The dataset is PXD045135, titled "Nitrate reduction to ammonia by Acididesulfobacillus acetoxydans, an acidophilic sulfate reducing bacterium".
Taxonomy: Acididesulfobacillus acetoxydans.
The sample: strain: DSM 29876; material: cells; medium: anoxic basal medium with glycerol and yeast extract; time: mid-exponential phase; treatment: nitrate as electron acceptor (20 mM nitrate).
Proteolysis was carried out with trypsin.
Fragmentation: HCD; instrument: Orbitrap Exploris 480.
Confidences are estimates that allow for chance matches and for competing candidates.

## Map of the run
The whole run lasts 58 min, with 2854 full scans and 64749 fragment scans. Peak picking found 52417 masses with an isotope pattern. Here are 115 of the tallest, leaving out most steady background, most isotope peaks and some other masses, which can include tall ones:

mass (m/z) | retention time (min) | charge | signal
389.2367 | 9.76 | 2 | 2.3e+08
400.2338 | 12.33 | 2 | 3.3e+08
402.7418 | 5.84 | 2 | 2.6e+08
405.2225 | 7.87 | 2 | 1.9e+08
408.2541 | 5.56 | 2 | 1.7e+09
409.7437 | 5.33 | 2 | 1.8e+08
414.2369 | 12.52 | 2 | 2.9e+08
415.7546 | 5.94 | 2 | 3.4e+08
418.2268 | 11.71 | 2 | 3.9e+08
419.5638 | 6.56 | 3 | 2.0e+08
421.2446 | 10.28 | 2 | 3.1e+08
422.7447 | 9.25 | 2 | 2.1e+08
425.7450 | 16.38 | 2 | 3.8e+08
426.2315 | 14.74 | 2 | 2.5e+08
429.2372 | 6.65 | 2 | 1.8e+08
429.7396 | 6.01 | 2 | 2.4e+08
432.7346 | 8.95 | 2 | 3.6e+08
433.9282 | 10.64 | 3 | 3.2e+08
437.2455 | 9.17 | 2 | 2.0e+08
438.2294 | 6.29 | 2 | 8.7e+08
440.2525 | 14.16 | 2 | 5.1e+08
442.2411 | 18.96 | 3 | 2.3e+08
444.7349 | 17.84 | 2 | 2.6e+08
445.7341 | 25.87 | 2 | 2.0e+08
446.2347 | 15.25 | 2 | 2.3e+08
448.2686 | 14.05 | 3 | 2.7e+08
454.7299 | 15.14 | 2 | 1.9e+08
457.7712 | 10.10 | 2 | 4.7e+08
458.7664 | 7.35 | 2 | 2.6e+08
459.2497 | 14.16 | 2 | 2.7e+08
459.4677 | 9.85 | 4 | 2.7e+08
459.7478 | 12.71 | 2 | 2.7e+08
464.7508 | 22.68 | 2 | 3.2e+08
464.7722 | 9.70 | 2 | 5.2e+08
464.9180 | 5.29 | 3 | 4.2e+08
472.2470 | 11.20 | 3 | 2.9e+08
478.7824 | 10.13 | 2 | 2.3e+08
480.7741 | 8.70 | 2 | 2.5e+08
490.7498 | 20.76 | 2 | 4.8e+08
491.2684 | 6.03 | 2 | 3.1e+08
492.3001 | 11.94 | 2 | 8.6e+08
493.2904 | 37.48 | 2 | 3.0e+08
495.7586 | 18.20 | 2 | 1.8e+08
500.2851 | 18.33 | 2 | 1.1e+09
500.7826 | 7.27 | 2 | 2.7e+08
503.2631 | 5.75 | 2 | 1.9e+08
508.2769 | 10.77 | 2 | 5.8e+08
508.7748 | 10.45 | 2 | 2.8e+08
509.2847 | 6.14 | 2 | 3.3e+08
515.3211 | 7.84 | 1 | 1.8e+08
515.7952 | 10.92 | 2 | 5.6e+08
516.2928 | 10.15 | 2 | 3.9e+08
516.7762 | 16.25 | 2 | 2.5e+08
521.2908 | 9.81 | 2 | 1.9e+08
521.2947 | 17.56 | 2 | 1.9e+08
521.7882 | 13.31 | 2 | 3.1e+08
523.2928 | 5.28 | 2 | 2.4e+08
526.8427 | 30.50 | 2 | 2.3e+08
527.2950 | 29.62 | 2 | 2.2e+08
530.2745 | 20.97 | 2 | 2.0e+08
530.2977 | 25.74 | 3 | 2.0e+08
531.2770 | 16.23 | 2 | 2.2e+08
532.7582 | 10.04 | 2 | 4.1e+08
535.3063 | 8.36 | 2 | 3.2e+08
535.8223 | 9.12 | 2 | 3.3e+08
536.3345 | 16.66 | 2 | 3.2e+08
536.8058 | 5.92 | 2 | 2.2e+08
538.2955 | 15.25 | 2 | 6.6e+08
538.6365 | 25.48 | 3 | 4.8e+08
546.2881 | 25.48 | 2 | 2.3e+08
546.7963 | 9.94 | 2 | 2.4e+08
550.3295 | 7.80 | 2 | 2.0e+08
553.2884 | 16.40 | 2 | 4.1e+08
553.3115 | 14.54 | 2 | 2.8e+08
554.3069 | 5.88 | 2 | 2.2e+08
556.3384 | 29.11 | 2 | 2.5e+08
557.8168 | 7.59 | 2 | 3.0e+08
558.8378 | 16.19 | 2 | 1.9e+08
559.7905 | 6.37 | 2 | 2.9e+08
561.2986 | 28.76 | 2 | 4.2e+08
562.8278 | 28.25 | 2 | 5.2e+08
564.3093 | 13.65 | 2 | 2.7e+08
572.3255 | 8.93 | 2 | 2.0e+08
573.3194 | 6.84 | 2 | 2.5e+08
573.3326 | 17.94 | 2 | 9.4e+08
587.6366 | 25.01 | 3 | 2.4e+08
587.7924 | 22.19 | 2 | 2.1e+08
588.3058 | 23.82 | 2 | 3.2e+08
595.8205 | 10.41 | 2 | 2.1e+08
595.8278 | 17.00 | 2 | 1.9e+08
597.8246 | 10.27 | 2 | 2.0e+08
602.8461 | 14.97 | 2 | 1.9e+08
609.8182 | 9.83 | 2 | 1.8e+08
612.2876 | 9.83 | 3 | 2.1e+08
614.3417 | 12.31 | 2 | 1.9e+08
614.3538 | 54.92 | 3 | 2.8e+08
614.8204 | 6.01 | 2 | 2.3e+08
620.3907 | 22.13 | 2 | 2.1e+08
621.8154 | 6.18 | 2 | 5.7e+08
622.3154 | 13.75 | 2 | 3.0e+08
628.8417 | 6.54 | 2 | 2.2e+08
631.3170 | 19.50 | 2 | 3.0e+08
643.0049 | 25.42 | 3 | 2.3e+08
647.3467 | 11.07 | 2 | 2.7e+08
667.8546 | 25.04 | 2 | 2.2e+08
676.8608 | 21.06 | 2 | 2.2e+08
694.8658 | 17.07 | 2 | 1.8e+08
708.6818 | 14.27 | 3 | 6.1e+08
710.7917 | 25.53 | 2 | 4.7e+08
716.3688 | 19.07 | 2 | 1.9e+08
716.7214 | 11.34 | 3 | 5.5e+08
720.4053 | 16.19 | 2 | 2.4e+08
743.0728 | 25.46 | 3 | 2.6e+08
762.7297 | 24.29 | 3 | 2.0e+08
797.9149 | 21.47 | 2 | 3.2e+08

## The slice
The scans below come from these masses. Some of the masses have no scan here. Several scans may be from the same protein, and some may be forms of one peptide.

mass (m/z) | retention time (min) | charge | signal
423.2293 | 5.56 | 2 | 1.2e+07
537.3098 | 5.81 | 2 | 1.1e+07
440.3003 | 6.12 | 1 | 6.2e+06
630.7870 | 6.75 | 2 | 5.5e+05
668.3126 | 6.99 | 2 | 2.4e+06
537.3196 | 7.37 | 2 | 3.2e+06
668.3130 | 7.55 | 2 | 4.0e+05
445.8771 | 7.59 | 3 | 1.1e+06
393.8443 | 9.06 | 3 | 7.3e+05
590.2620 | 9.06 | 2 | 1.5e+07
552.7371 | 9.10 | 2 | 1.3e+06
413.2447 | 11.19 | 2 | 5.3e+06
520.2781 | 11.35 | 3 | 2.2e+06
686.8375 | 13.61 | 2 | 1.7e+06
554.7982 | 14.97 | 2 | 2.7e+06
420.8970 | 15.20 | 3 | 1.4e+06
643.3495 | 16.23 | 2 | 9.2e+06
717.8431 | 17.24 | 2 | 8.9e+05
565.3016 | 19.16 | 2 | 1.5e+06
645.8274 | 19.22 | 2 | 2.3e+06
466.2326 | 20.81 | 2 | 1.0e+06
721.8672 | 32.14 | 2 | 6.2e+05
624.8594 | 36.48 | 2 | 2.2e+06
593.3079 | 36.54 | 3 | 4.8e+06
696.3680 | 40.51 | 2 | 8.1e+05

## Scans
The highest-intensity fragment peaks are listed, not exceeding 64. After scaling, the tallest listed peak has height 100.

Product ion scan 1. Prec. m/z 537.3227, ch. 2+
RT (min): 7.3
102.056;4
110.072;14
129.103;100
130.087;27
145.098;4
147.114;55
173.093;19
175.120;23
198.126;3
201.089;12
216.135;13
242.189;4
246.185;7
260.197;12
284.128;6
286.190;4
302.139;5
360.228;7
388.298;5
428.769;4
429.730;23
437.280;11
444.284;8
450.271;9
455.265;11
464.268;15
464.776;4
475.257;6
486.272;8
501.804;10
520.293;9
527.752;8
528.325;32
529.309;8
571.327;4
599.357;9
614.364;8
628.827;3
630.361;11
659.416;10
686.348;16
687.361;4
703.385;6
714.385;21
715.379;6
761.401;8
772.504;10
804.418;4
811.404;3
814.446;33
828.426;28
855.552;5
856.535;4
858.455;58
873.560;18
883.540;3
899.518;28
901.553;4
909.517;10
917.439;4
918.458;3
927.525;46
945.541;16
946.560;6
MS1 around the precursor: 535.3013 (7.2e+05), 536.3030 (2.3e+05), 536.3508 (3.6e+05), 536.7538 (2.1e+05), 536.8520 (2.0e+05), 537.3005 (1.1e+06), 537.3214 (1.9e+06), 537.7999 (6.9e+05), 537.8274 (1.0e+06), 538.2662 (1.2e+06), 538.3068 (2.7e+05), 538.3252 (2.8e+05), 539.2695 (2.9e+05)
Identified fragments: 102.06 (imm(E)) | 129.10 (y1-H2O) | 130.09 (y1-NH3) | 147.11 (y1) | 173.09 (a2) | 201.09 (b2) | 242.19 (y2-H2O) | 260.20 (y2) | 284.13 (b3-H2O) | 302.14 (b3) | 388.30 (y3) | 428.77 (y7-NH3²⁺) | 437.28 (y7²⁺) | 455.27 (b8-H2O²⁺) | 464.27 (b8²⁺) | 486.27 (int TLRD) | 501.80 (y8²⁺) | 528.33 (parent-H2O²⁺) | 571.33 (b5) | 659.42 (y5) | 686.35 (b6) | 772.50 (y6) | 814.45 (b7) | 855.55 (y7-H2O) | 856.54 (y7-NH3) | 873.56 (y7) | 909.52 (b8-H2O) | 927.53 (b8)
Putative peptide: AETLRDKLK, probability 0.99
Protein: Glycosyl transferase group 1 (DEACI_2091, A0A8S0Y0H3)

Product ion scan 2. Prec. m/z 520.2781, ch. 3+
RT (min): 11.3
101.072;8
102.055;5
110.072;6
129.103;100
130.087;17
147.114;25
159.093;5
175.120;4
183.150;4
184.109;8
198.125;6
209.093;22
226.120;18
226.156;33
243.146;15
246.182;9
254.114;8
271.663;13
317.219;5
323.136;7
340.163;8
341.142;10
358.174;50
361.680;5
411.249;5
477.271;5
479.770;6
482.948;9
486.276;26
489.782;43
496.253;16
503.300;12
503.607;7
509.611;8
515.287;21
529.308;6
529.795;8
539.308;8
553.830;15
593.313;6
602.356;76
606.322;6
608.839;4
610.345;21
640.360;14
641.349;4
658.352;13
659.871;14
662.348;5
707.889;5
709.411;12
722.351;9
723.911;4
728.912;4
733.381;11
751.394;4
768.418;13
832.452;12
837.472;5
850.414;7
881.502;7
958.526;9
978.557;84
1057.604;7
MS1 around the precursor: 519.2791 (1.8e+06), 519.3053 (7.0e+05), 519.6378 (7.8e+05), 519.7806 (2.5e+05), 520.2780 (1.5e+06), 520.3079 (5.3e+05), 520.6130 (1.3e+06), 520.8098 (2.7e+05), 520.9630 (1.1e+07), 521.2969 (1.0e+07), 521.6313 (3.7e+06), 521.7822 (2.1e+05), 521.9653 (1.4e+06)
Identified fragments: -
Putative peptide: not identified
Part of the spectrum fits: NKDPKPLQHWAVK [z=3] - 147.11 (y1) | 243.15 (b2) | 246.18 (y2) | 317.22 (y3) | 358.17 (b3) | 503.30 (y4) | 640.36 (y5) | 768.42 (y6) | 881.50 (y7) | 978.56 (y8)

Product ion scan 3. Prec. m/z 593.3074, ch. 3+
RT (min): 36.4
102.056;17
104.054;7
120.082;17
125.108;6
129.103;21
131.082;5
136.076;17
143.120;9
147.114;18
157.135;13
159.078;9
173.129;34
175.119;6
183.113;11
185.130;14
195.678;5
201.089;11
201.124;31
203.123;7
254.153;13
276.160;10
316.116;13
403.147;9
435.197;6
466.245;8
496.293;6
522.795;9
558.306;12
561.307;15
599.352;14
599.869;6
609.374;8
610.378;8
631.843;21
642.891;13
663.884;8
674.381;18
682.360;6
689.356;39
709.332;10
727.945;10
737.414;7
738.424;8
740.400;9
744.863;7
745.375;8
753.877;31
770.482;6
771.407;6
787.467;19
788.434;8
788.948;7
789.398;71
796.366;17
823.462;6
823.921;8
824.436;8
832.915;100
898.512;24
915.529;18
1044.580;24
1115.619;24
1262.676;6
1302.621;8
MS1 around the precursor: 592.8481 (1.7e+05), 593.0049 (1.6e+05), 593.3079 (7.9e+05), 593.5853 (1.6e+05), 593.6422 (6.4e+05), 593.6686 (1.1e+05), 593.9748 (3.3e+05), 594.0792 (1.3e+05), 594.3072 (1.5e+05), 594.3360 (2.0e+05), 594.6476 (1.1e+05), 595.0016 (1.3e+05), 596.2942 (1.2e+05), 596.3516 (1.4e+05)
Identified fragments: 102.06 (imm(E)) | 120.08 (imm(F)) | 129.10 (y1-H2O) | 131.08 (int SA-CO) | 147.11 (y1) | 159.08 (int SA) | 173.13 (a2) | 183.11 (b2-H2O) | 201.09 (int AE) | 201.12 (b2) | 254.15 (b3-H2O) | 276.16 (y2) | 316.12 (int AED) | 403.15 (int SAED) | 522.80 (y8²⁺) | 558.31 (y9²⁺) | 561.31 (y4) | 631.84 (y10²⁺) | 674.38 (y5) | 689.36 (y11²⁺) | 744.86 (y12-H2O²⁺) | 745.38 (y12-NH3²⁺) | 753.88 (y12²⁺) | 787.47 (y6) | 789.40 (y13²⁺) | 823.92 (y14-H2O²⁺) | 832.92 (y14²⁺) | 898.51 (y7-NH3) | 915.53 (y7) | 1044.58 (y8) | 1115.62 (y9) | 1262.68 (y10)
Putative peptide: LSAEDFAEQLLREEK, probability 0.99
Protein: Aminotransferase (DEACI_1965, A0A8S0VXT4)
Likely co-fragmented peptide: MVAPIVEELSNEYAGR [z=3] - 175.12 (y1) | 466.25 (y4) | 709.33 (y6) | 740.40 (b7) | 796.37 (y7)

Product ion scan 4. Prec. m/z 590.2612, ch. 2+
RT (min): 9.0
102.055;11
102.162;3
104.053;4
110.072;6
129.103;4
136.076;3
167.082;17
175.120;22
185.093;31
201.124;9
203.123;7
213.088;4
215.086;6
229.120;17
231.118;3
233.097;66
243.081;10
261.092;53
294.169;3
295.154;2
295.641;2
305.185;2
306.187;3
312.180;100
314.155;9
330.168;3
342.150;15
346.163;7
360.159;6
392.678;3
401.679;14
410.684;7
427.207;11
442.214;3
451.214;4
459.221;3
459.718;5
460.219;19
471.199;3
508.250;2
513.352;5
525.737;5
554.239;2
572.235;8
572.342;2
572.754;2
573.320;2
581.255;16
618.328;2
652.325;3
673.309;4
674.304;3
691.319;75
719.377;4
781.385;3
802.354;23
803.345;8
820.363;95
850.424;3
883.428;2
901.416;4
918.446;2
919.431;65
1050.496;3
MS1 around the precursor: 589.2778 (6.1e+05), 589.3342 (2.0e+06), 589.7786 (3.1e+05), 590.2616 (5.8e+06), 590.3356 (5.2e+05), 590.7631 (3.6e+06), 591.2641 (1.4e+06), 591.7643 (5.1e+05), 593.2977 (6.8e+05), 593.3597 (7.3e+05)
Identified fragments: 102.06 (a1) | 104.05 (imm(M)) | 110.07 (imm(H)) | 136.08 (imm(Y)) | 175.12 (y1) | 201.12 (int VE-CO) | 203.12 (int MV-CO) | 229.12 (int VE) | 231.12 (int MV) | 233.10 (a2) | 243.08 (b2-H2O) | 261.09 (b2) | 294.17 (y2-H2O) | 295.15 (y2-NH3) | 295.64 (y4²⁺) | 312.18 (y2) | 330.17 (int VET) | 342.15 (b3-H2O) | 346.16 (y5²⁺) | 360.16 (b3) | 401.68 (y6-H2O²⁺) | 410.68 (y6²⁺) | 427.21 (y3) | 451.21 (y7-H2O²⁺) | 460.22 (y7²⁺) | 525.74 (y8²⁺) | 581.26 (parent-H2O²⁺) | 673.31 (y5-H2O) | 691.32 (y5) | 802.35 (y6-H2O) | 820.36 (y6) | 901.42 (y7-H2O) | 919.43 (y7)
Putative peptide: EMVETYDHR, probability 0.99
Protein: Aminotransferase (DEACI_1965, A0A8S0VXT4)

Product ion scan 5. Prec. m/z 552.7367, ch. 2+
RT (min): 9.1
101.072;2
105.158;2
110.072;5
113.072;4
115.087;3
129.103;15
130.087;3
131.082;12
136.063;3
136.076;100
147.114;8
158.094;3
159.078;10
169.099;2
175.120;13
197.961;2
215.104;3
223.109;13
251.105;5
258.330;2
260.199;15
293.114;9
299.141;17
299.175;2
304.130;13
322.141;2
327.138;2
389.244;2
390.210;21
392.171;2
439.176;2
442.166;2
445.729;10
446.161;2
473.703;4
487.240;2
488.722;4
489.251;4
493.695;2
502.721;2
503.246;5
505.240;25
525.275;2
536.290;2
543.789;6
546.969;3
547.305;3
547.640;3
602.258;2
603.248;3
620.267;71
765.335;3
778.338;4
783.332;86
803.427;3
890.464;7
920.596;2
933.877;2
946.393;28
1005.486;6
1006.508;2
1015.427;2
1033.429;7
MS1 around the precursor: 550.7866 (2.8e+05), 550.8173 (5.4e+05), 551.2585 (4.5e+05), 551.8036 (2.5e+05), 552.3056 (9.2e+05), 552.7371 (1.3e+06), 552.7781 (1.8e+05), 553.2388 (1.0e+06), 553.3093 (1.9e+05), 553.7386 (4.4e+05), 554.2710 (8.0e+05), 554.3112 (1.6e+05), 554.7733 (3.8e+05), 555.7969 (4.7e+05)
Identified fragments: 101.07 (imm(Q)) | 131.08 (a2) | 136.08 (imm(Y)) | 158.09 (y1-NH3) | 159.08 (b2) | 175.12 (y1) | 223.11 (int SY-CO) | 251.11 (int SY) | 299.14 (int YY-CO) | 304.13 (b3-H2O) | 322.14 (b3) | 327.14 (int YY) | 390.21 (y3) | 392.17 (y6²⁺) | 442.17 (int YYD) | 473.70 (y7²⁺) | 505.24 (y4) | 602.26 (y5-H2O) | 620.27 (y5) | 783.33 (y6) | 946.39 (y7) | 1015.43 (y8-H2O) | 1033.43 (y8)
Putative peptide: ASYYDDSQR, probability 0.99
Protein: Methionine synthase vitamin-B12 independent (DEACI_0215, A0A8S0VYC9)

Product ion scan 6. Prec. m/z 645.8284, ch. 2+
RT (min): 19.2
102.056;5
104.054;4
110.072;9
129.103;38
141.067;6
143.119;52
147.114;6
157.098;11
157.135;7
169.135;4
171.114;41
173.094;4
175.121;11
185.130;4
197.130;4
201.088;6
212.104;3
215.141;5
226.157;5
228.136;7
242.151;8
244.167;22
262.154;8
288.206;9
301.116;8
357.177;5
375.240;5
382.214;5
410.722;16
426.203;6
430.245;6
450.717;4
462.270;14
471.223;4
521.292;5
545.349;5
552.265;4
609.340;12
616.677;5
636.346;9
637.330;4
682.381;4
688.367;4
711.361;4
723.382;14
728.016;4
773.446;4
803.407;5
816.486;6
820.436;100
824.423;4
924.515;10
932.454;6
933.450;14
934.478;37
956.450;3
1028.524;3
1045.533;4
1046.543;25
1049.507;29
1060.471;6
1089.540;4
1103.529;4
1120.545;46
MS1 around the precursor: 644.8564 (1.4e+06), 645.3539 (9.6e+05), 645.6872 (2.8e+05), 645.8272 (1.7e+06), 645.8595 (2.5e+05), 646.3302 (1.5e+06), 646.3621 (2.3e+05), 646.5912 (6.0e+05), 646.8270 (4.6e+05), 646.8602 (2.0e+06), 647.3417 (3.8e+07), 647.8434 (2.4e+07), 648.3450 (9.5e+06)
Identified fragments: 143.12 (a2) | 171.11 (b2) | 175.12 (y1) | 212.10 (int NP) | 242.15 (b3) | 262.15 (y2) | 301.12 (int ADN) | 357.18 (b4) | 375.24 (y3) | 410.72 (y7²⁺) | 462.27 (y4) | 471.22 (b5) | 552.27 (y10-NH3²⁺) | 609.34 (y5) | 723.38 (y6) | 803.41 (y7-NH3) | 820.44 (y7) | 934.48 (y8) | 1049.51 (y9) | 1103.53 (y10-NH3) | 1120.55 (y10)
Putative peptide: AVADNPNFSLSR, probability 0.99
Protein: Probable nicotinate-nucleotide adenylyltransferase (nadD, A0A8S0XUG5)

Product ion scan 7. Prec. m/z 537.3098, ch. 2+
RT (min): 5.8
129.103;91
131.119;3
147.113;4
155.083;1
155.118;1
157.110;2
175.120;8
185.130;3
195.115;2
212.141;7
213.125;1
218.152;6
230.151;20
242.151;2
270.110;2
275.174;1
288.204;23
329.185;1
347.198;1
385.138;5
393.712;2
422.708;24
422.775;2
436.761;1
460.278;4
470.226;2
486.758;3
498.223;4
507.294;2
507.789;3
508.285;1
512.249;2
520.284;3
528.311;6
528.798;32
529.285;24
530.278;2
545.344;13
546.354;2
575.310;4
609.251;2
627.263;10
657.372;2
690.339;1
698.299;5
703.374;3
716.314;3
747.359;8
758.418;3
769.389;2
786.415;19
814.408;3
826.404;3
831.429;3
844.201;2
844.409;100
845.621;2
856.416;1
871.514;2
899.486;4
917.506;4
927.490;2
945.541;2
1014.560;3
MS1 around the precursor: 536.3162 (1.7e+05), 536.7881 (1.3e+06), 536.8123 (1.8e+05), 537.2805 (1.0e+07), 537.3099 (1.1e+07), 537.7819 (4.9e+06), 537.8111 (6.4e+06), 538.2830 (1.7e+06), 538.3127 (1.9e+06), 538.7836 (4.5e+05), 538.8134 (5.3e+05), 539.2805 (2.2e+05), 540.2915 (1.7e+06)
Identified fragments: 157.11 (y1-H2O) | 175.12 (y1) | 288.20 (y2) | 393.71 (b7²⁺) | 512.25 (b5-NH3) | 528.80 (parent-NH3²⁺) | 545.34 (y4) | 657.37 (b6) | 758.42 (a7) | 769.39 (b7-NH3) | 786.42 (b7) | 917.51 (y8)
Putative peptide: RGISDKEIR, probability 0.98
Protein: Hexuronate transporter (DEACI_1743, A0A8S0WHB7)
Likely co-fragmented peptide: TKPGDDLEAK [z=2] - 147.11 (y1) | 218.15 (y2) | 230.15 (b2) | 460.28 (y4) | 575.31 (y5) | 690.34 (y6) | 747.36 (y7) | 844.41 (y8)

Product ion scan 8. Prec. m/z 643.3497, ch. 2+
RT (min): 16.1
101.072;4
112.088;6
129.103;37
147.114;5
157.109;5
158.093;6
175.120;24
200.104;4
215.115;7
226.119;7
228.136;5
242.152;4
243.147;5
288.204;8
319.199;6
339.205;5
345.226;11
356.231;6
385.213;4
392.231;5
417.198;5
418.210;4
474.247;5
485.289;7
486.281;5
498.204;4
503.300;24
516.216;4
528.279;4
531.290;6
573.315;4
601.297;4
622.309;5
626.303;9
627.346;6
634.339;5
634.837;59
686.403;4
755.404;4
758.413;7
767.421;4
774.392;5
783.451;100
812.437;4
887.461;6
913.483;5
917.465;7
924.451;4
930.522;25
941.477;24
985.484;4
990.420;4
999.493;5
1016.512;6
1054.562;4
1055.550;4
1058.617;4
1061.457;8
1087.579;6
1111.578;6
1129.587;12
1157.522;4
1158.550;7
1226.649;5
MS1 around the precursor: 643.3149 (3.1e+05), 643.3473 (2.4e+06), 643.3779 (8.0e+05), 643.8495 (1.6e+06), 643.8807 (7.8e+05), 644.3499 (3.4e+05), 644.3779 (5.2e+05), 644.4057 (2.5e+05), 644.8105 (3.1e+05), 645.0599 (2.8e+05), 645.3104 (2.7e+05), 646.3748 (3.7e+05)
Identified fragments: 112.09 (imm(R-NH3)) | 157.11 (y1-H2O) | 158.09 (y1-NH3) | 175.12 (y1) | 215.12 (y2-NH3) | 345.23 (y3) | 528.28 (b4) | 531.29 (y5) | 627.35 (y6-NH3) | 634.34 (parent-H2O²⁺) | 634.84 (parent-NH3²⁺) | 755.40 (b6) | 758.41 (y7) | 812.44 (b7) | 887.46 (y8) | 913.48 (a8) | 924.45 (b8-NH3) | 941.48 (b8) | 1016.51 (y9) | 1054.56 (b9) | 1111.58 (b10) | 1129.59 (y10)
Putative peptide: RLEENIGELGR, probability 0.99
Protein: Methionine synthase vitamin-B12 independent (DEACI_0215, A0A8S0VYC9)
Likely co-fragmented peptide: LNKFPLVQNGR [z=2] - 228.14 (b2) | 356.23 (b3) | 474.25 (y4) | 503.30 (b4) | 573.32 (y5) | 783.45 (y7) | 930.52 (y8) | 1058.62 (y9)

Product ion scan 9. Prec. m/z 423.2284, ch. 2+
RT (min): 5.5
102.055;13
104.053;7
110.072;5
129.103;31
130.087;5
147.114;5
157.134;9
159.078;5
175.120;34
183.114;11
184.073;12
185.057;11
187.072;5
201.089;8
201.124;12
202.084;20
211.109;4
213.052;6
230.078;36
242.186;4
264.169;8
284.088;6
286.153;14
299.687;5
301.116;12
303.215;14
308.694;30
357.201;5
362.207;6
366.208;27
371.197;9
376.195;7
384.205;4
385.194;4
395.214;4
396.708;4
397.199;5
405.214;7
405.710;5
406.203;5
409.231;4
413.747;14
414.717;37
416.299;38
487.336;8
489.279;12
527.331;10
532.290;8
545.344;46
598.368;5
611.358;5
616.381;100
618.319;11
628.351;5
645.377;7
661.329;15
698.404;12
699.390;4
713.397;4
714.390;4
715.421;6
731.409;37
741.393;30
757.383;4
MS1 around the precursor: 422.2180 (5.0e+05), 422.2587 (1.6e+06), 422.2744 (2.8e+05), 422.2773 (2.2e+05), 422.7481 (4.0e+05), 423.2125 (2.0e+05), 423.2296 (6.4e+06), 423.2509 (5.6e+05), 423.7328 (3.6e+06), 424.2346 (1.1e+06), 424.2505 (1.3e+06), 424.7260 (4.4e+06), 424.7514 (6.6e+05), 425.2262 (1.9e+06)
Identified fragments: 102.06 (imm(E)) | 159.08 (int DA-CO) | 175.12 (y1) | 187.07 (int DA) | 201.09 (int AE) | 202.08 (a2) | 213.05 (b2-NH3) | 230.08 (b2) | 242.19 (int LK) | 264.17 (y4-H2O²⁺) | 284.09 (b3-NH3) | 299.69 (y5-H2O²⁺) | 301.12 (b3) | 303.22 (y2) | 308.69 (y5²⁺) | 357.20 (y6-H2O²⁺) | 366.21 (y6²⁺) | 414.72 (parent-NH3²⁺) | 416.30 (y3) | 527.33 (y4-H2O) | 545.34 (y4) | 598.37 (y5-H2O) | 616.38 (y5) | 713.40 (y6-H2O) | 731.41 (y6)
Putative peptide: NDAELKR, probability 0.99
Protein: Hexuronate transporter (DEACI_1743, A0A8S0WHB7)

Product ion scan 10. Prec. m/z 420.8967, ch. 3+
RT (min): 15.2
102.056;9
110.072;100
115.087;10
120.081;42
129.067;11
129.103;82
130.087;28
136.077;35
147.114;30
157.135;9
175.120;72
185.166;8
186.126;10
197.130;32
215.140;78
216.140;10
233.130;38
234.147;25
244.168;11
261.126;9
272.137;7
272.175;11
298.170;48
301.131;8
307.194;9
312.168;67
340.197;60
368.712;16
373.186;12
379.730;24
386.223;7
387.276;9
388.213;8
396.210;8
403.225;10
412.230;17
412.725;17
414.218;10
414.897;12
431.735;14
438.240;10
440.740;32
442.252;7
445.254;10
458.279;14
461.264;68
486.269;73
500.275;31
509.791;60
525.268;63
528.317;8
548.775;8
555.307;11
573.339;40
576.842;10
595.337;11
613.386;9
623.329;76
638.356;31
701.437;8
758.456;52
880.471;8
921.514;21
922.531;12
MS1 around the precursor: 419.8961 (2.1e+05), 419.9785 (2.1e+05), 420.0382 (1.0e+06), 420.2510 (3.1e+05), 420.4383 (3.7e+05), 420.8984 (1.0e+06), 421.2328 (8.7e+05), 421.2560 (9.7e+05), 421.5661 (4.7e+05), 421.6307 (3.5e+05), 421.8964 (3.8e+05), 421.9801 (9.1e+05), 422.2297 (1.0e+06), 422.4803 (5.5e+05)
Identified fragments: 110.07 (imm(H)) | 120.08 (imm(F)) | 129.10 (y1-H2O) | 130.09 (y1-NH3) | 147.11 (y1) | 197.13 (int TL-H2O) | 215.14 (int TL) | 234.15 (y2) | 272.14 (b2) | 312.17 (b5²⁺) | 368.71 (b6²⁺) | 373.19 (b3) | 388.21 (y7²⁺) | 403.23 (b7-H2O²⁺) | 412.23 (b7²⁺) | 414.90 (parent-H2O³⁺) | 431.74 (b8-H2O²⁺) | 438.24 (y4) | 440.74 (b8²⁺) | 458.28 (a4) | 486.27 (b4) | 525.27 (y5) | 573.34 (y10²⁺) | 595.34 (a5) | 623.33 (b5) | 638.36 (y6) | 880.47 (b8)
Putative peptide: DRTLHLSGFSK, probability 0.99
Protein: Aminotransferase (DEACI_1965, A0A8S0VXT4)

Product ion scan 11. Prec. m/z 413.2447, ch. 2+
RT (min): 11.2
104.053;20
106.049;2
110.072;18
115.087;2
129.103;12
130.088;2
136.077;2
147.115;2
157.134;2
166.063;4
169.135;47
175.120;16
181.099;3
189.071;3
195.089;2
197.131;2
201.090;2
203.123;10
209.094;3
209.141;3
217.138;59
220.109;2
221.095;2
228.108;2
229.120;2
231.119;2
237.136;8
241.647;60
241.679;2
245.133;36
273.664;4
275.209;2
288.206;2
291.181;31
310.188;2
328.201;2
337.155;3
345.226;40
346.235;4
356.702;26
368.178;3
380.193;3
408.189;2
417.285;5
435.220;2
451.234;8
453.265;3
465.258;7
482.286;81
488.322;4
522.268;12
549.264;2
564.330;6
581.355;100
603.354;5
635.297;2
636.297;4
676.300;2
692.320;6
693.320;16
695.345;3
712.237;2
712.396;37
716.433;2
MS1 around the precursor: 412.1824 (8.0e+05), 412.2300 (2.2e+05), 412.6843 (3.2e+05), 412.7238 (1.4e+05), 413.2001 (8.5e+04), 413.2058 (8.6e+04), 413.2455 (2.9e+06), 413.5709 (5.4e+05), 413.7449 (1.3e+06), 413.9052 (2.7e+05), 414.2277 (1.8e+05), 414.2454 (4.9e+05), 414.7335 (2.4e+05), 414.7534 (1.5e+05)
Identified fragments: 104.05 (imm(M)) | 110.07 (imm(H)) | 175.12 (y1) | 195.09 (int HG) | 203.12 (int MV-CO) | 209.14 (int VH-CO) | 217.14 (a2) | 231.12 (int MV) | 237.14 (int VH) | 241.65 (y4²⁺) | 245.13 (b2) | 288.21 (y2) | 291.18 (y5²⁺) | 328.20 (y3-NH3) | 345.23 (y3) | 356.70 (y6²⁺) | 368.18 (int MVH) | 465.26 (y4-NH3) | 482.29 (y4) | 564.33 (y5-NH3) | 581.36 (y5) | 712.40 (y6)
Putative peptide: LMVHGLR, probability 0.99
Protein: Aminotransferase (DEACI_1965, A0A8S0VXT4)

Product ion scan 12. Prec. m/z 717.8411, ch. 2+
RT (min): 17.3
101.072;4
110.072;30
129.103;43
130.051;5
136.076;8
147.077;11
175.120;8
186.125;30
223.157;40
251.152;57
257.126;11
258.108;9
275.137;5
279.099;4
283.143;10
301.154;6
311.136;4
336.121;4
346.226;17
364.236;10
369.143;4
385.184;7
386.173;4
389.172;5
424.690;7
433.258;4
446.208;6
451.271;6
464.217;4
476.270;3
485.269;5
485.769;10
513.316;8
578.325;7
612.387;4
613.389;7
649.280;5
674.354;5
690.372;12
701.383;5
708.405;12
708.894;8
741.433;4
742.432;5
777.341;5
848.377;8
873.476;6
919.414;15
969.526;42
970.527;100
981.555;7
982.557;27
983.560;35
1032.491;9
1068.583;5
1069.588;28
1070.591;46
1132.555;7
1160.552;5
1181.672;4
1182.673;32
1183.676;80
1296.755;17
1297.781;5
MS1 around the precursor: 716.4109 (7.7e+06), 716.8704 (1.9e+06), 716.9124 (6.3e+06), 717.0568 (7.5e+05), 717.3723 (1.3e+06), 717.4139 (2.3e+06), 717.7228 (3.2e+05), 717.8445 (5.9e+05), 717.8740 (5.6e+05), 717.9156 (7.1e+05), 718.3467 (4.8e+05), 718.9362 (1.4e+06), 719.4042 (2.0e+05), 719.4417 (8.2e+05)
Identified fragments: 101.07 (imm(Q)) | 110.07 (imm(H)) | 130.05 (y1-NH3) | 136.08 (imm(Y)) | 147.08 (y1) | 257.13 (y2-H2O) | 258.11 (y2-NH3) | 275.14 (y2) | 385.18 (y3-H2O) | 386.17 (y3-NH3) | 389.17 (b6²⁺) | 424.69 (b7²⁺) | 649.28 (b5) | 777.34 (b6) | 848.38 (b7) | 919.41 (b8) | 1032.49 (b9) | 1132.56 (a10) | 1160.55 (b10)
Putative peptide: HAYNYQAALQQQ, probability 0.90
Protein: Hexuronate transporter (DEACI_1743, A0A8S0WHB7)
Likely co-fragmented peptide: YDGKPMEVGPLAR [z=2] - 175.12 (y1) | 279.10 (b2) | 336.12 (b3) | 464.22 (b4) | 513.32 (y5) | 612.39 (y6) | 741.43 (y7) | 969.53 (y9)

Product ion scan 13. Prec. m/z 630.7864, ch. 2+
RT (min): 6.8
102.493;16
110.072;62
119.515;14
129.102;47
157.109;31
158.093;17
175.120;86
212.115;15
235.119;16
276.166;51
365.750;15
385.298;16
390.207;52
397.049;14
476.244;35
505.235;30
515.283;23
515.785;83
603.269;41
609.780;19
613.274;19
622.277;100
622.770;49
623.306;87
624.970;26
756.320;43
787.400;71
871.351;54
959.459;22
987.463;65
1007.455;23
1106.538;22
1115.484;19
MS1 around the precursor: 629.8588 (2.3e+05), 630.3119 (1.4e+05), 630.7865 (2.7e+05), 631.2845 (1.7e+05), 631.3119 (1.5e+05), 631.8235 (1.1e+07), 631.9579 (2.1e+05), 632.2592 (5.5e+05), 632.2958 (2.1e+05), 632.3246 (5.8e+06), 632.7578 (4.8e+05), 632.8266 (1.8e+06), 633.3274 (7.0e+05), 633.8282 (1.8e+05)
Relative to scan 5, the neutral mass is about 156.10 Da heavier. The peaks in common include scan 5's y1, y3 and y4.
Identified fragments: 157.11 (y1-H2O) | 158.09 (y1-NH3) | 175.12 (y1) | 390.21 (y3) | 505.24 (y4) | 622.28 (parent-NH3²⁺) | 756.32 (b6) | 871.35 (b7)
Putative peptide: RASYYDDSQR, probability 0.90
Protein: Methionine synthase vitamin-B12 independent (DEACI_0215, A0A8S0VYC9)

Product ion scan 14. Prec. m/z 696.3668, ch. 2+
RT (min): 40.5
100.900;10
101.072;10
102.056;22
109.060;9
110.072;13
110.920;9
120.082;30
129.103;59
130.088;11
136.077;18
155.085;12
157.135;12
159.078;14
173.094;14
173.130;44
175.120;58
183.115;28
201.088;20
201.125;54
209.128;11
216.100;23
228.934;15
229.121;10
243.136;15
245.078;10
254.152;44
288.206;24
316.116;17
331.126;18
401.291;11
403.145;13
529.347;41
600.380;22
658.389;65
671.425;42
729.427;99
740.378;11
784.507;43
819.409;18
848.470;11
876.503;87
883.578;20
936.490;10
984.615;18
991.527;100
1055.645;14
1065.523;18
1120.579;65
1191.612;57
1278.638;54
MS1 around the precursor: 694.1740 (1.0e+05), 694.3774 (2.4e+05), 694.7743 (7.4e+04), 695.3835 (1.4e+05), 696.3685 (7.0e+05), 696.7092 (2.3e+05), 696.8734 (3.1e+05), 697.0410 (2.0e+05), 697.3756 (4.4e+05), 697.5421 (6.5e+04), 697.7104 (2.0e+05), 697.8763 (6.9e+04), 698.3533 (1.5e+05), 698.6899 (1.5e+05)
Against scan 3, the neutral mass is about 386.18 Da lighter. Recurring here: that scan's b2. Moved by the same mass: scan 3's y4 to 175.12 (y1 here), y5 to 288.21 (y2 here), y6 to 401.29 (y3 here), y7 to 529.35 (y4 here), y8 to 658.39 (y5 here).
Identified fragments: 101.07 (imm(Q)) | 102.06 (imm(E)) | 120.08 (imm(F)) | 159.08 (int SA) | 173.09 (int AE-CO) | 173.13 (a2) | 175.12 (y1) | 183.12 (b2-H2O) | 201.09 (int AE) | 201.13 (b2) | 245.08 (int ED) | 254.15 (b3-H2O) | 288.21 (y2) | 316.12 (int AED) | 401.29 (y3) | 529.35 (y4) | 658.39 (y5) | 729.43 (y6) | 876.50 (y7) | 991.53 (y8) | 1120.58 (y9) | 1191.61 (y10) | 1278.64 (y11)
Putative peptide: LSAEDFAEQLLR, probability 0.99
Protein: Aminotransferase (DEACI_1965, A0A8S0VXT4)

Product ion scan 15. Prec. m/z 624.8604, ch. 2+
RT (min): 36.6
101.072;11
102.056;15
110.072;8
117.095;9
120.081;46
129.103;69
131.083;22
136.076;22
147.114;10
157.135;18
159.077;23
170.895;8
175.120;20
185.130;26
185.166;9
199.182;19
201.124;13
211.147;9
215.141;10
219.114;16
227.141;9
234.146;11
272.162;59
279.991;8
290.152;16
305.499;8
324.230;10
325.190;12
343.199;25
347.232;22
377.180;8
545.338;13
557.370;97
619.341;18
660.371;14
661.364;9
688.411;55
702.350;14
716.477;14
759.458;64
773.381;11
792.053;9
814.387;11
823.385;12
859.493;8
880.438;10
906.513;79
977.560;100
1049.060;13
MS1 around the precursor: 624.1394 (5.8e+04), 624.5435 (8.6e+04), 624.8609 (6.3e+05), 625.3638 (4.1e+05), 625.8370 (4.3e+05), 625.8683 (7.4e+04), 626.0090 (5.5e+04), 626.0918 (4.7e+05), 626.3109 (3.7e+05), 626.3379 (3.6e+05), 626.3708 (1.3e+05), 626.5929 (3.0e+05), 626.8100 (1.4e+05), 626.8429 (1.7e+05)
Identified fragments: 120.08 (imm(F)) | 129.10 (y1-H2O) | 131.08 (a2) | 147.11 (y1) | 157.14 (int AI-CO) | 159.08 (b2) | 185.13 (int AI) | 201.12 (int LS) | 211.15 (int PL) | 219.11 (int AF) | 234.15 (y2) | 272.16 (b3) | 290.15 (int AFA) | 324.23 (int PLL) | 325.19 (b4-H2O) | 343.20 (b4) | 347.23 (y3) | 557.37 (y5) | 688.41 (y6) | 759.46 (y7) | 906.51 (y8) | 977.56 (y9)
Putative peptide: SAIAFAMPLLSK, probability 0.99
Protein: Hexuronate transporter (DEACI_1743, A0A8S0WHB7)

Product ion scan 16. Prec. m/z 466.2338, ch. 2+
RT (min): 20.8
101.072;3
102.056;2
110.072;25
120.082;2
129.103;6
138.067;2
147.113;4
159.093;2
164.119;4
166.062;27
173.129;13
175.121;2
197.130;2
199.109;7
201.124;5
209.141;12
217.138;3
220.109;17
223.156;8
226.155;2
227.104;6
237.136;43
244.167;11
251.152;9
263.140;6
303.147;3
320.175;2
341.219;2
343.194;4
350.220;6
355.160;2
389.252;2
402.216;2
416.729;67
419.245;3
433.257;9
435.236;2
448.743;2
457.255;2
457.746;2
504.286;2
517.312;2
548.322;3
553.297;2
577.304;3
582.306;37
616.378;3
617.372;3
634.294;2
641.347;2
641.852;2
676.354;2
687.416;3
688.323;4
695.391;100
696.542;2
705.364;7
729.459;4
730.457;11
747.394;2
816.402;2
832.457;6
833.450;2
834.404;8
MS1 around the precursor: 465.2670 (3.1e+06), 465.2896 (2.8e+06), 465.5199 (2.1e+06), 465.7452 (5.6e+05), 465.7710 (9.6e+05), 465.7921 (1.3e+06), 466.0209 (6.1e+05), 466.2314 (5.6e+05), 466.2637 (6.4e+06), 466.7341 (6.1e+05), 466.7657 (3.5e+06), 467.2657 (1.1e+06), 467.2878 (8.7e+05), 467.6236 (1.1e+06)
Identified fragments: 101.07 (imm(Q)) | 102.06 (imm(E)) | 120.08 (imm(F)) | 129.10 (y1-H2O) | 147.11 (y1) | 199.11 (a2) | 226.16 (y2-H2O) | 227.10 (b2) | 244.17 (y2) | 355.16 (b3) | 577.30 (y5) | 688.32 (y6-NH3) | 705.36 (y6) | 816.40 (y7-H2O) | 834.40 (y7)
Putative peptide: PEQGFEPK, probability 0.75 / none of these, probability 0.25
Protein: Methionine synthase vitamin-B12 independent (DEACI_0215, A0A8S0VYC9), if the peptide is right

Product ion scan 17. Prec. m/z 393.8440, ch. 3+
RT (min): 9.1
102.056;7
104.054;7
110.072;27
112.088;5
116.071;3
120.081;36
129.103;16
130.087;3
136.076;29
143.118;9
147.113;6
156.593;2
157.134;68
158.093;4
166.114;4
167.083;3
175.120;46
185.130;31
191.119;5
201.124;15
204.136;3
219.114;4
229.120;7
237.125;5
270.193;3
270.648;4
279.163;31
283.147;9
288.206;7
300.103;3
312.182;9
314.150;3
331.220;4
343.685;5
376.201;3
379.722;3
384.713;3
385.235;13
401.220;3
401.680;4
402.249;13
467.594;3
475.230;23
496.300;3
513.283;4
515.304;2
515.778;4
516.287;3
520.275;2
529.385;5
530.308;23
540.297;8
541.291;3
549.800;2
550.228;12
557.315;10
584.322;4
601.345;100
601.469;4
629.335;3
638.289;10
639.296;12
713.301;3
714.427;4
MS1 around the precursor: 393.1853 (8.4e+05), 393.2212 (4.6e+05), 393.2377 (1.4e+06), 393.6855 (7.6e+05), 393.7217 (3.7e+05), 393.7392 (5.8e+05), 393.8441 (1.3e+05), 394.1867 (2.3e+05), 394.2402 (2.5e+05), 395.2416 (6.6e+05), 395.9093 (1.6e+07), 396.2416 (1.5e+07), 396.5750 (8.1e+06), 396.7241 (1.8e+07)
Identified fragments: 102.06 (a1) | 104.05 (imm(M)) | 110.07 (imm(H)) | 112.09 (imm(R-NH3)) | 136.08 (imm(Y)) | 156.59 (y2²⁺) | 158.09 (y1-NH3) | 175.12 (y1) | 312.18 (y2) | 401.68 (y6-H2O²⁺)
Putative peptide: EMVETYDHR, probability 0.55 / none of these, probability 0.45
Protein: Aminotransferase (DEACI_1965, A0A8S0VXT4), if the peptide is right
Likely co-fragmented peptide: ALAQNLR [z=2] - 185.13 (b2) | 402.25 (y3) | 530.31 (y4) | 601.35 (y5) | 714.43 (y6)

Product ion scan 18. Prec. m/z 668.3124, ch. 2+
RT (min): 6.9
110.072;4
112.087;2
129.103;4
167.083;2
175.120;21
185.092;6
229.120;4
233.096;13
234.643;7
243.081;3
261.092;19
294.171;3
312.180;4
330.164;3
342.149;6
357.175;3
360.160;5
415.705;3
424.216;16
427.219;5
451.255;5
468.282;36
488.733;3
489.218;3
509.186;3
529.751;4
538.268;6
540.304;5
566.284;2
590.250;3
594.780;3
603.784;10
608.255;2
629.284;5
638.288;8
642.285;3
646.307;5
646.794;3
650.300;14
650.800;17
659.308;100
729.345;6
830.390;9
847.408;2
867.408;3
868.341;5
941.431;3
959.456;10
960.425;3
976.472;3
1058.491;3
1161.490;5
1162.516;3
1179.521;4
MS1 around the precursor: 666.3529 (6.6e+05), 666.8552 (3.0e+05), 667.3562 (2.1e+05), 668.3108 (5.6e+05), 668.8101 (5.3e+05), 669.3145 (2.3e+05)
Compared with scan 4, this peptide measures about 156.10 Da heavier. Recurring here: scan 4's b2, b3 and y1. Shifted by that mass, divided by the ion's charge: scan 4's y2 to 468.28 (y3 here), y5 to 847.41 (y6 here), y5²⁺ to 424.22 (y6²⁺ here), y6 to 976.47 (y7 here), y6²⁺ to 488.73 (y7²⁺ here).
Identified fragments: 110.07 (imm(H)) | 112.09 (imm(R-NH3)) | 175.12 (y1) | 229.12 (int VE) | 233.10 (a2) | 243.08 (b2-H2O) | 261.09 (b2) | 330.16 (int VET) | 342.15 (b3-H2O) | 360.16 (b3) | 415.71 (y6-NH3²⁺) | 424.22 (y6²⁺) | 451.26 (y3-NH3) | 468.28 (y3) | 488.73 (y7²⁺) | 509.19 (int ETYD) | 529.75 (y8-NH3²⁺) | 538.27 (y8²⁺) | 566.28 (y4-NH3) | 590.25 (b5) | 594.78 (y9-H2O²⁺) | 603.78 (y9²⁺) | 659.31 (parent-H2O²⁺) | 729.35 (y5-NH3) | 830.39 (y6-NH3) | 847.41 (y6) | 868.34 (b7) | 976.47 (y7) | 1058.49 (y8-NH3) | 1161.49 (b9)
Putative peptide: EMVETYDHRR, probability 0.99
Protein: Aminotransferase (DEACI_1965, A0A8S0VXT4)

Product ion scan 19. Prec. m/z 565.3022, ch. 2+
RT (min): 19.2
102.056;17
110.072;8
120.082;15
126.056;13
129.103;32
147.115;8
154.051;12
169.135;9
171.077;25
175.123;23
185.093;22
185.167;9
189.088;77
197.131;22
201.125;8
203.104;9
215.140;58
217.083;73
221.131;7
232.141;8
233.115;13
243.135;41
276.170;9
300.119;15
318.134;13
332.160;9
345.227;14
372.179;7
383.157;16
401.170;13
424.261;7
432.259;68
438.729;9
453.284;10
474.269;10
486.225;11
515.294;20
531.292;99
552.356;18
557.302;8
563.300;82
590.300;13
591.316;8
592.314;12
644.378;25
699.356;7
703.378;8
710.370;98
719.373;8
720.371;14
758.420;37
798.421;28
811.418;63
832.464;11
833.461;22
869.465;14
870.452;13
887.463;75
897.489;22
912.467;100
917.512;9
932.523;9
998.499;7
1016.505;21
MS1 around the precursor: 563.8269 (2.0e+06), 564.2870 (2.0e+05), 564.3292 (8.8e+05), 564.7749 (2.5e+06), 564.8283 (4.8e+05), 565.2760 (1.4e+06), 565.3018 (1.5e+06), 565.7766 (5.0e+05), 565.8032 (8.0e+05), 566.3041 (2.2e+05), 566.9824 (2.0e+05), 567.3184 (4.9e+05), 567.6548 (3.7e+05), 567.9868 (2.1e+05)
Relative to scan 8, this peptide measures about 156.10 Da lighter. Shared peaks include that scan's y1, y3, y5, y7, y8 and y9. Moved by the same mass: that scan's b4 to 372.18 (b3 here).
Identified fragments: 102.06 (imm(E)) | 175.12 (y1) | 215.14 (a2) | 232.14 (y2) | 243.14 (b2) | 345.23 (y3) | 372.18 (b3) | 474.27 (y4) | 486.23 (b4) | 531.29 (y5) | 644.38 (y6) | 758.42 (y7) | 887.46 (y8) | 998.50 (y9-H2O) | 1016.51 (y9)
Putative peptide: LEENIGELGR, probability 0.99
Protein: Methionine synthase vitamin-B12 independent (DEACI_0215, A0A8S0VYC9)
Likely co-fragmented peptide: SETTFMGVTR [z=2] - 217.08 (b2) | 276.17 (y2) | 318.13 (b3) | 432.26 (y4) | 563.30 (y5) | 710.37 (y6) | 811.42 (y7) | 912.47 (y8)

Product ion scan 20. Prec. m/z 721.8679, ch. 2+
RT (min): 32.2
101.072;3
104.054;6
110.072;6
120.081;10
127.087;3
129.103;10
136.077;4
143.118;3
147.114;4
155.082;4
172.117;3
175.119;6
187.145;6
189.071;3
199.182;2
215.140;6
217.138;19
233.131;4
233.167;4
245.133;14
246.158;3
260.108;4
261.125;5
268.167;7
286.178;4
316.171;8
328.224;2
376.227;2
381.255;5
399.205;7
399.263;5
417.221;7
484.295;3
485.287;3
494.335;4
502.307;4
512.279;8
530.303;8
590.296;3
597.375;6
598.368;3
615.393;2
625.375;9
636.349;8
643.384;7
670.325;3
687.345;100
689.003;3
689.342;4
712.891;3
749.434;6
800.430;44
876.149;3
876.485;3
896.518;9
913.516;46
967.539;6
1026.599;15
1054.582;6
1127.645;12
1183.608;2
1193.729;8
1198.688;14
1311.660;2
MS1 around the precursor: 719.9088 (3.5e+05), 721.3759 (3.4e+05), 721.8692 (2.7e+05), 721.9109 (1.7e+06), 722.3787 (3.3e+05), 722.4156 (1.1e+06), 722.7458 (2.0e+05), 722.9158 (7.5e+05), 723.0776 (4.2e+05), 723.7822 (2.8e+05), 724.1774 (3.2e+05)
Identified fragments: 101.07 (imm(Q)) | 104.05 (imm(M)) | 120.08 (imm(F)) | 136.08 (imm(Y)) | 175.12 (y1) | 189.07 (b2) | 260.11 (b3) | 636.35 (y5) | 749.43 (y6) | 967.54 (y8) | 1054.58 (y9) | 1183.61 (y10) | 1311.66 (y12)
Putative peptide: MGAESAFIGQYLR, probability 0.90
Protein: Methionine synthase vitamin-B12 independent (DEACI_0215, A0A8S0VYC9)
Likely co-fragmented peptide: MLATLLLPSAGEAR [z=2] - 245.13 (b2) | 246.16 (y2) | 316.17 (b3) | 417.22 (b4) | 530.30 (b5) | 590.30 (y6) | 643.38 (b6) | 687.35 (y7) | 800.43 (y8) | 913.52 (y9) | 1026.60 (y10) | 1127.65 (y11) | 1198.69 (y12)

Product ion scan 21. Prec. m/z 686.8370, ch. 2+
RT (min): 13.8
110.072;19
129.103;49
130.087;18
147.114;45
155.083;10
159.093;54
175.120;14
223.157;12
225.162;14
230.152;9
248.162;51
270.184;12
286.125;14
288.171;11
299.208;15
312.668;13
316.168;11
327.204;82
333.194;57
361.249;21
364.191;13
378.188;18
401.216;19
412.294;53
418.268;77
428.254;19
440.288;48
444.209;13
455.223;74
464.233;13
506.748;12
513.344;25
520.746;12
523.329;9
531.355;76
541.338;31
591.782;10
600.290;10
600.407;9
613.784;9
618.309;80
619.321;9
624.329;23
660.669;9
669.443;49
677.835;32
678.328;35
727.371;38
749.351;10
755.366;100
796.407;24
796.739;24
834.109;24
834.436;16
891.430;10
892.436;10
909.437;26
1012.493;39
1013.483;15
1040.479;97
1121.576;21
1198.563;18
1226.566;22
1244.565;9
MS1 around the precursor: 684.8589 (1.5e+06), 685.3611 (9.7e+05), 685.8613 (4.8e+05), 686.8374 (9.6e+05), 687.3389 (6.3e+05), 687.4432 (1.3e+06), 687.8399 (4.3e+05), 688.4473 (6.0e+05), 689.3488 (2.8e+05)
Identified fragments: 110.07 (imm(H)) | 129.10 (y1-H2O) | 130.09 (y1-NH3) | 147.11 (y1) | 155.08 (int PG) | 159.09 (imm(W)) | 286.13 (int MPG) | 312.67 (b6²⁺) | 316.17 (y2-NH3) | 333.19 (y2) | 378.19 (b7²⁺) | 455.22 (b9²⁺) | 464.23 (y3) | 520.75 (b10²⁺) | 613.78 (b11²⁺) | 618.31 (y5) | 624.33 (b6) | 677.84 (parent-H2O²⁺) | 678.33 (parent-NH3²⁺) | 727.37 (a7) | 749.35 (y6) | 755.37 (b7) | 891.43 (y8) | 892.44 (y8 M+1) | 909.44 (b9) | 1012.49 (a10) | 1040.48 (b10) | 1198.56 (y11-H2O) | 1226.57 (b11)
Putative peptide: RTSHAAMPGMWK, probability 0.99
Protein: Hexuronate transporter (DEACI_1743, A0A8S0WHB7)

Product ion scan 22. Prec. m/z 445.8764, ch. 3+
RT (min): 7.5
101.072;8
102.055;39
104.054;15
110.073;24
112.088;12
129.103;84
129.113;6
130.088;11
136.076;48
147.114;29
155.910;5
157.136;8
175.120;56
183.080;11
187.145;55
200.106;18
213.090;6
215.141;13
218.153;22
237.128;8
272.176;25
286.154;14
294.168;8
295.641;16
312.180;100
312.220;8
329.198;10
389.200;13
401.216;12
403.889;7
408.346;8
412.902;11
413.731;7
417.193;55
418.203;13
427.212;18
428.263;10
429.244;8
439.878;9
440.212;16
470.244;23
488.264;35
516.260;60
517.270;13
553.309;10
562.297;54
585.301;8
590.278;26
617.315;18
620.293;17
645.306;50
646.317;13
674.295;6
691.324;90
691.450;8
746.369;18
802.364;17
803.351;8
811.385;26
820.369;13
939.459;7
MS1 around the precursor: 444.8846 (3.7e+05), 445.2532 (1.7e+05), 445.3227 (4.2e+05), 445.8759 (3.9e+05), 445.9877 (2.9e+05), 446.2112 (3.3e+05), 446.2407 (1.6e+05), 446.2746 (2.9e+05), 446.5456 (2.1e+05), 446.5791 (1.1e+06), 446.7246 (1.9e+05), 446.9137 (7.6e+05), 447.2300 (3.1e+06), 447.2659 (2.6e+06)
Relative to scan 4, the neutral mass is about 156.10 Da heavier. Recurring here: that scan's y1, y2, y3, y4²⁺, y5 and y6. Moved by the same mass: that scan's b2 to 417.19 (b3 here), b3 to 516.26 (b4 here).
Identified fragments: 102.06 (imm(E)) | 104.05 (imm(M)) | 110.07 (imm(H)) | 112.09 (imm(R-NH3)) | 129.11 (a1) | 136.08 (imm(Y)) | 175.12 (y1) | 286.15 (b2) | 295.64 (y4²⁺) | 312.18 (y2) | 389.20 (a3) | 417.19 (b3) | 427.21 (y3) | 439.88 (parent-H2O³⁺) | 440.21 (parent-NH3³⁺) | 516.26 (b4) | 590.28 (y4) | 617.32 (a5) | 645.31 (b5) | 674.30 (y5-NH3) | 691.32 (y5) | 746.37 (b6) | 802.36 (y6-H2O) | 803.35 (y6-NH3) | 820.37 (y6)
Putative peptide: REMVETYDHR, probability 0.99
Protein: Aminotransferase (DEACI_1965, A0A8S0VXT4)

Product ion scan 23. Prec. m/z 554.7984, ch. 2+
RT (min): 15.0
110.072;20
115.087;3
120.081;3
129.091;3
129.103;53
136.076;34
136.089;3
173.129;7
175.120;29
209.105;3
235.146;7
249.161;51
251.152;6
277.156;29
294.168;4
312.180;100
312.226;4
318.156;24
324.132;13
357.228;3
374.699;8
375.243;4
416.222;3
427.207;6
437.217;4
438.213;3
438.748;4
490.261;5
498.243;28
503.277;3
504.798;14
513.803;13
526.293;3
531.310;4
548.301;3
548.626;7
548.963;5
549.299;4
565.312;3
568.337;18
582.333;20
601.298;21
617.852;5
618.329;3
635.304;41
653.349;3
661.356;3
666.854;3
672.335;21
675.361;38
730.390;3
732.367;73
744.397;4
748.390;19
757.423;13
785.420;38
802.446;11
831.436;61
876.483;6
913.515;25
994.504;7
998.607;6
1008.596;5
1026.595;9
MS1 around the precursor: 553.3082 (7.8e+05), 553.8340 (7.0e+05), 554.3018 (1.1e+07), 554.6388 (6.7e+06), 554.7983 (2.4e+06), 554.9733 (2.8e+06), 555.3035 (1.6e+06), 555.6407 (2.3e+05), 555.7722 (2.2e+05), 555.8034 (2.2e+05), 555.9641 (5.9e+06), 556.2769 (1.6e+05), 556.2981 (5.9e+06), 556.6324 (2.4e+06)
Identified fragments: 136.08 (imm(Y)) | 175.12 (y1) | 249.16 (a2) | 277.16 (b2) | 357.23 (y3-H2O) | 416.22 (y8²⁺) | 601.30 (b6-NH3) | 618.33 (b6) | 732.37 (y7) | 831.44 (y8) | 994.50 (y9)
Putative peptide: LYVGGQDVTR via the M+1 peak, probability 0.99
Protein: Glycosyl transferase group 1 (DEACI_2091, A0A8S0Y0H3)

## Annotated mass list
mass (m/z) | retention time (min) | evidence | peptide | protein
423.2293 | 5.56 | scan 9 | NDAELKR | Hexuronate transporter (A0A8S0WHB7)
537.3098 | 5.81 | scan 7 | RGISDKEIR | Hexuronate transporter (A0A8S0WHB7)
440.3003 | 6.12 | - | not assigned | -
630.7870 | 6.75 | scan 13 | RASYYDDSQR | Methionine synthase vitamin-B12 independent (A0A8S0VYC9)
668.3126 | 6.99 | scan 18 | EMVETYDHRR | Aminotransferase (A0A8S0VXT4)
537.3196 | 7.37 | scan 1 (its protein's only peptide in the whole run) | AETLRDKLK | Glycosyl transferase group 1 (A0A8S0Y0H3) (rests on one peptide)
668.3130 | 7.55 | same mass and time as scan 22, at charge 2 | REMVETYDHR | Aminotransferase (A0A8S0VXT4)
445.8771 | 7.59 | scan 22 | REMVETYDHR | Aminotransferase (A0A8S0VXT4)
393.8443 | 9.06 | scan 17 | EMVETYDHR (uncertain) | Aminotransferase (A0A8S0VXT4), if the peptide is right
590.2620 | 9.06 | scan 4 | EMVETYDHR | Aminotransferase (A0A8S0VXT4)
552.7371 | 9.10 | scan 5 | ASYYDDSQR | Methionine synthase vitamin-B12 independent (A0A8S0VYC9)
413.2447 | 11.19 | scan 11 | LMVHGLR | Aminotransferase (A0A8S0VXT4)
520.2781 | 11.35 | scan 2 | not assigned | -
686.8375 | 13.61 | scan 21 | RTSHAAMPGMWK | Hexuronate transporter (A0A8S0WHB7)
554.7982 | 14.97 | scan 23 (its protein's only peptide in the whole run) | LYVGGQDVTR via the M+1 peak | Glycosyl transferase group 1 (A0A8S0Y0H3) (rests on one peptide)
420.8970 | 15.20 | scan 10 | DRTLHLSGFSK | Aminotransferase (A0A8S0VXT4)
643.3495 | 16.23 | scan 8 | RLEENIGELGR | Methionine synthase vitamin-B12 independent (A0A8S0VYC9)
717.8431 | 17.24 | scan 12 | HAYNYQAALQQQ | Hexuronate transporter (A0A8S0WHB7)
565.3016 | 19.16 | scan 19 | LEENIGELGR | Methionine synthase vitamin-B12 independent (A0A8S0VYC9)
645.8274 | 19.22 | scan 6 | AVADNPNFSLSR | nadD
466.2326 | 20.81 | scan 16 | PEQGFEPK (uncertain) | Methionine synthase vitamin-B12 independent (A0A8S0VYC9), if the peptide is right
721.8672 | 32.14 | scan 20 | MGAESAFIGQYLR | Methionine synthase vitamin-B12 independent (A0A8S0VYC9)
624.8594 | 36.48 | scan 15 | SAIAFAMPLLSK | Hexuronate transporter (A0A8S0WHB7)
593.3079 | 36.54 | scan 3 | LSAEDFAEQLLREEK | Aminotransferase (A0A8S0VXT4)
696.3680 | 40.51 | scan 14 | LSAEDFAEQLLR | Aminotransferase (A0A8S0VXT4)

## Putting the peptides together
- Scans 1 and 23: 2 peptides of Glycosyl transferase group 1 (DEACI_2091, A0A8S0Y0H3). These scans cover residues 261-279 of its 423 residues.
- Scans 3, 4, 10, 11, 14, 18 and 22: 7 peptides of Aminotransferase (DEACI_1965, A0A8S0VXT4). These scans cover residues 224-234, 287-297, 299-305 and 329-343 of its 386 residues. Scan 17 may belong here too.
- Scans 5, 8, 13, 19 and 20: 5 peptides of Methionine synthase vitamin-B12 independent (DEACI_0215, A0A8S0VYC9). These scans cover residues 62-74, 170-179 and 318-328 of its 371 residues. Scan 16 may belong here too.
- Scans 7, 9, 12, 15 and 21: 5 peptides of Hexuronate transporter (DEACI_1743, A0A8S0WHB7). These scans cover residues 29-40, 198-204, 213-233 and 431-442 of its 442 residues.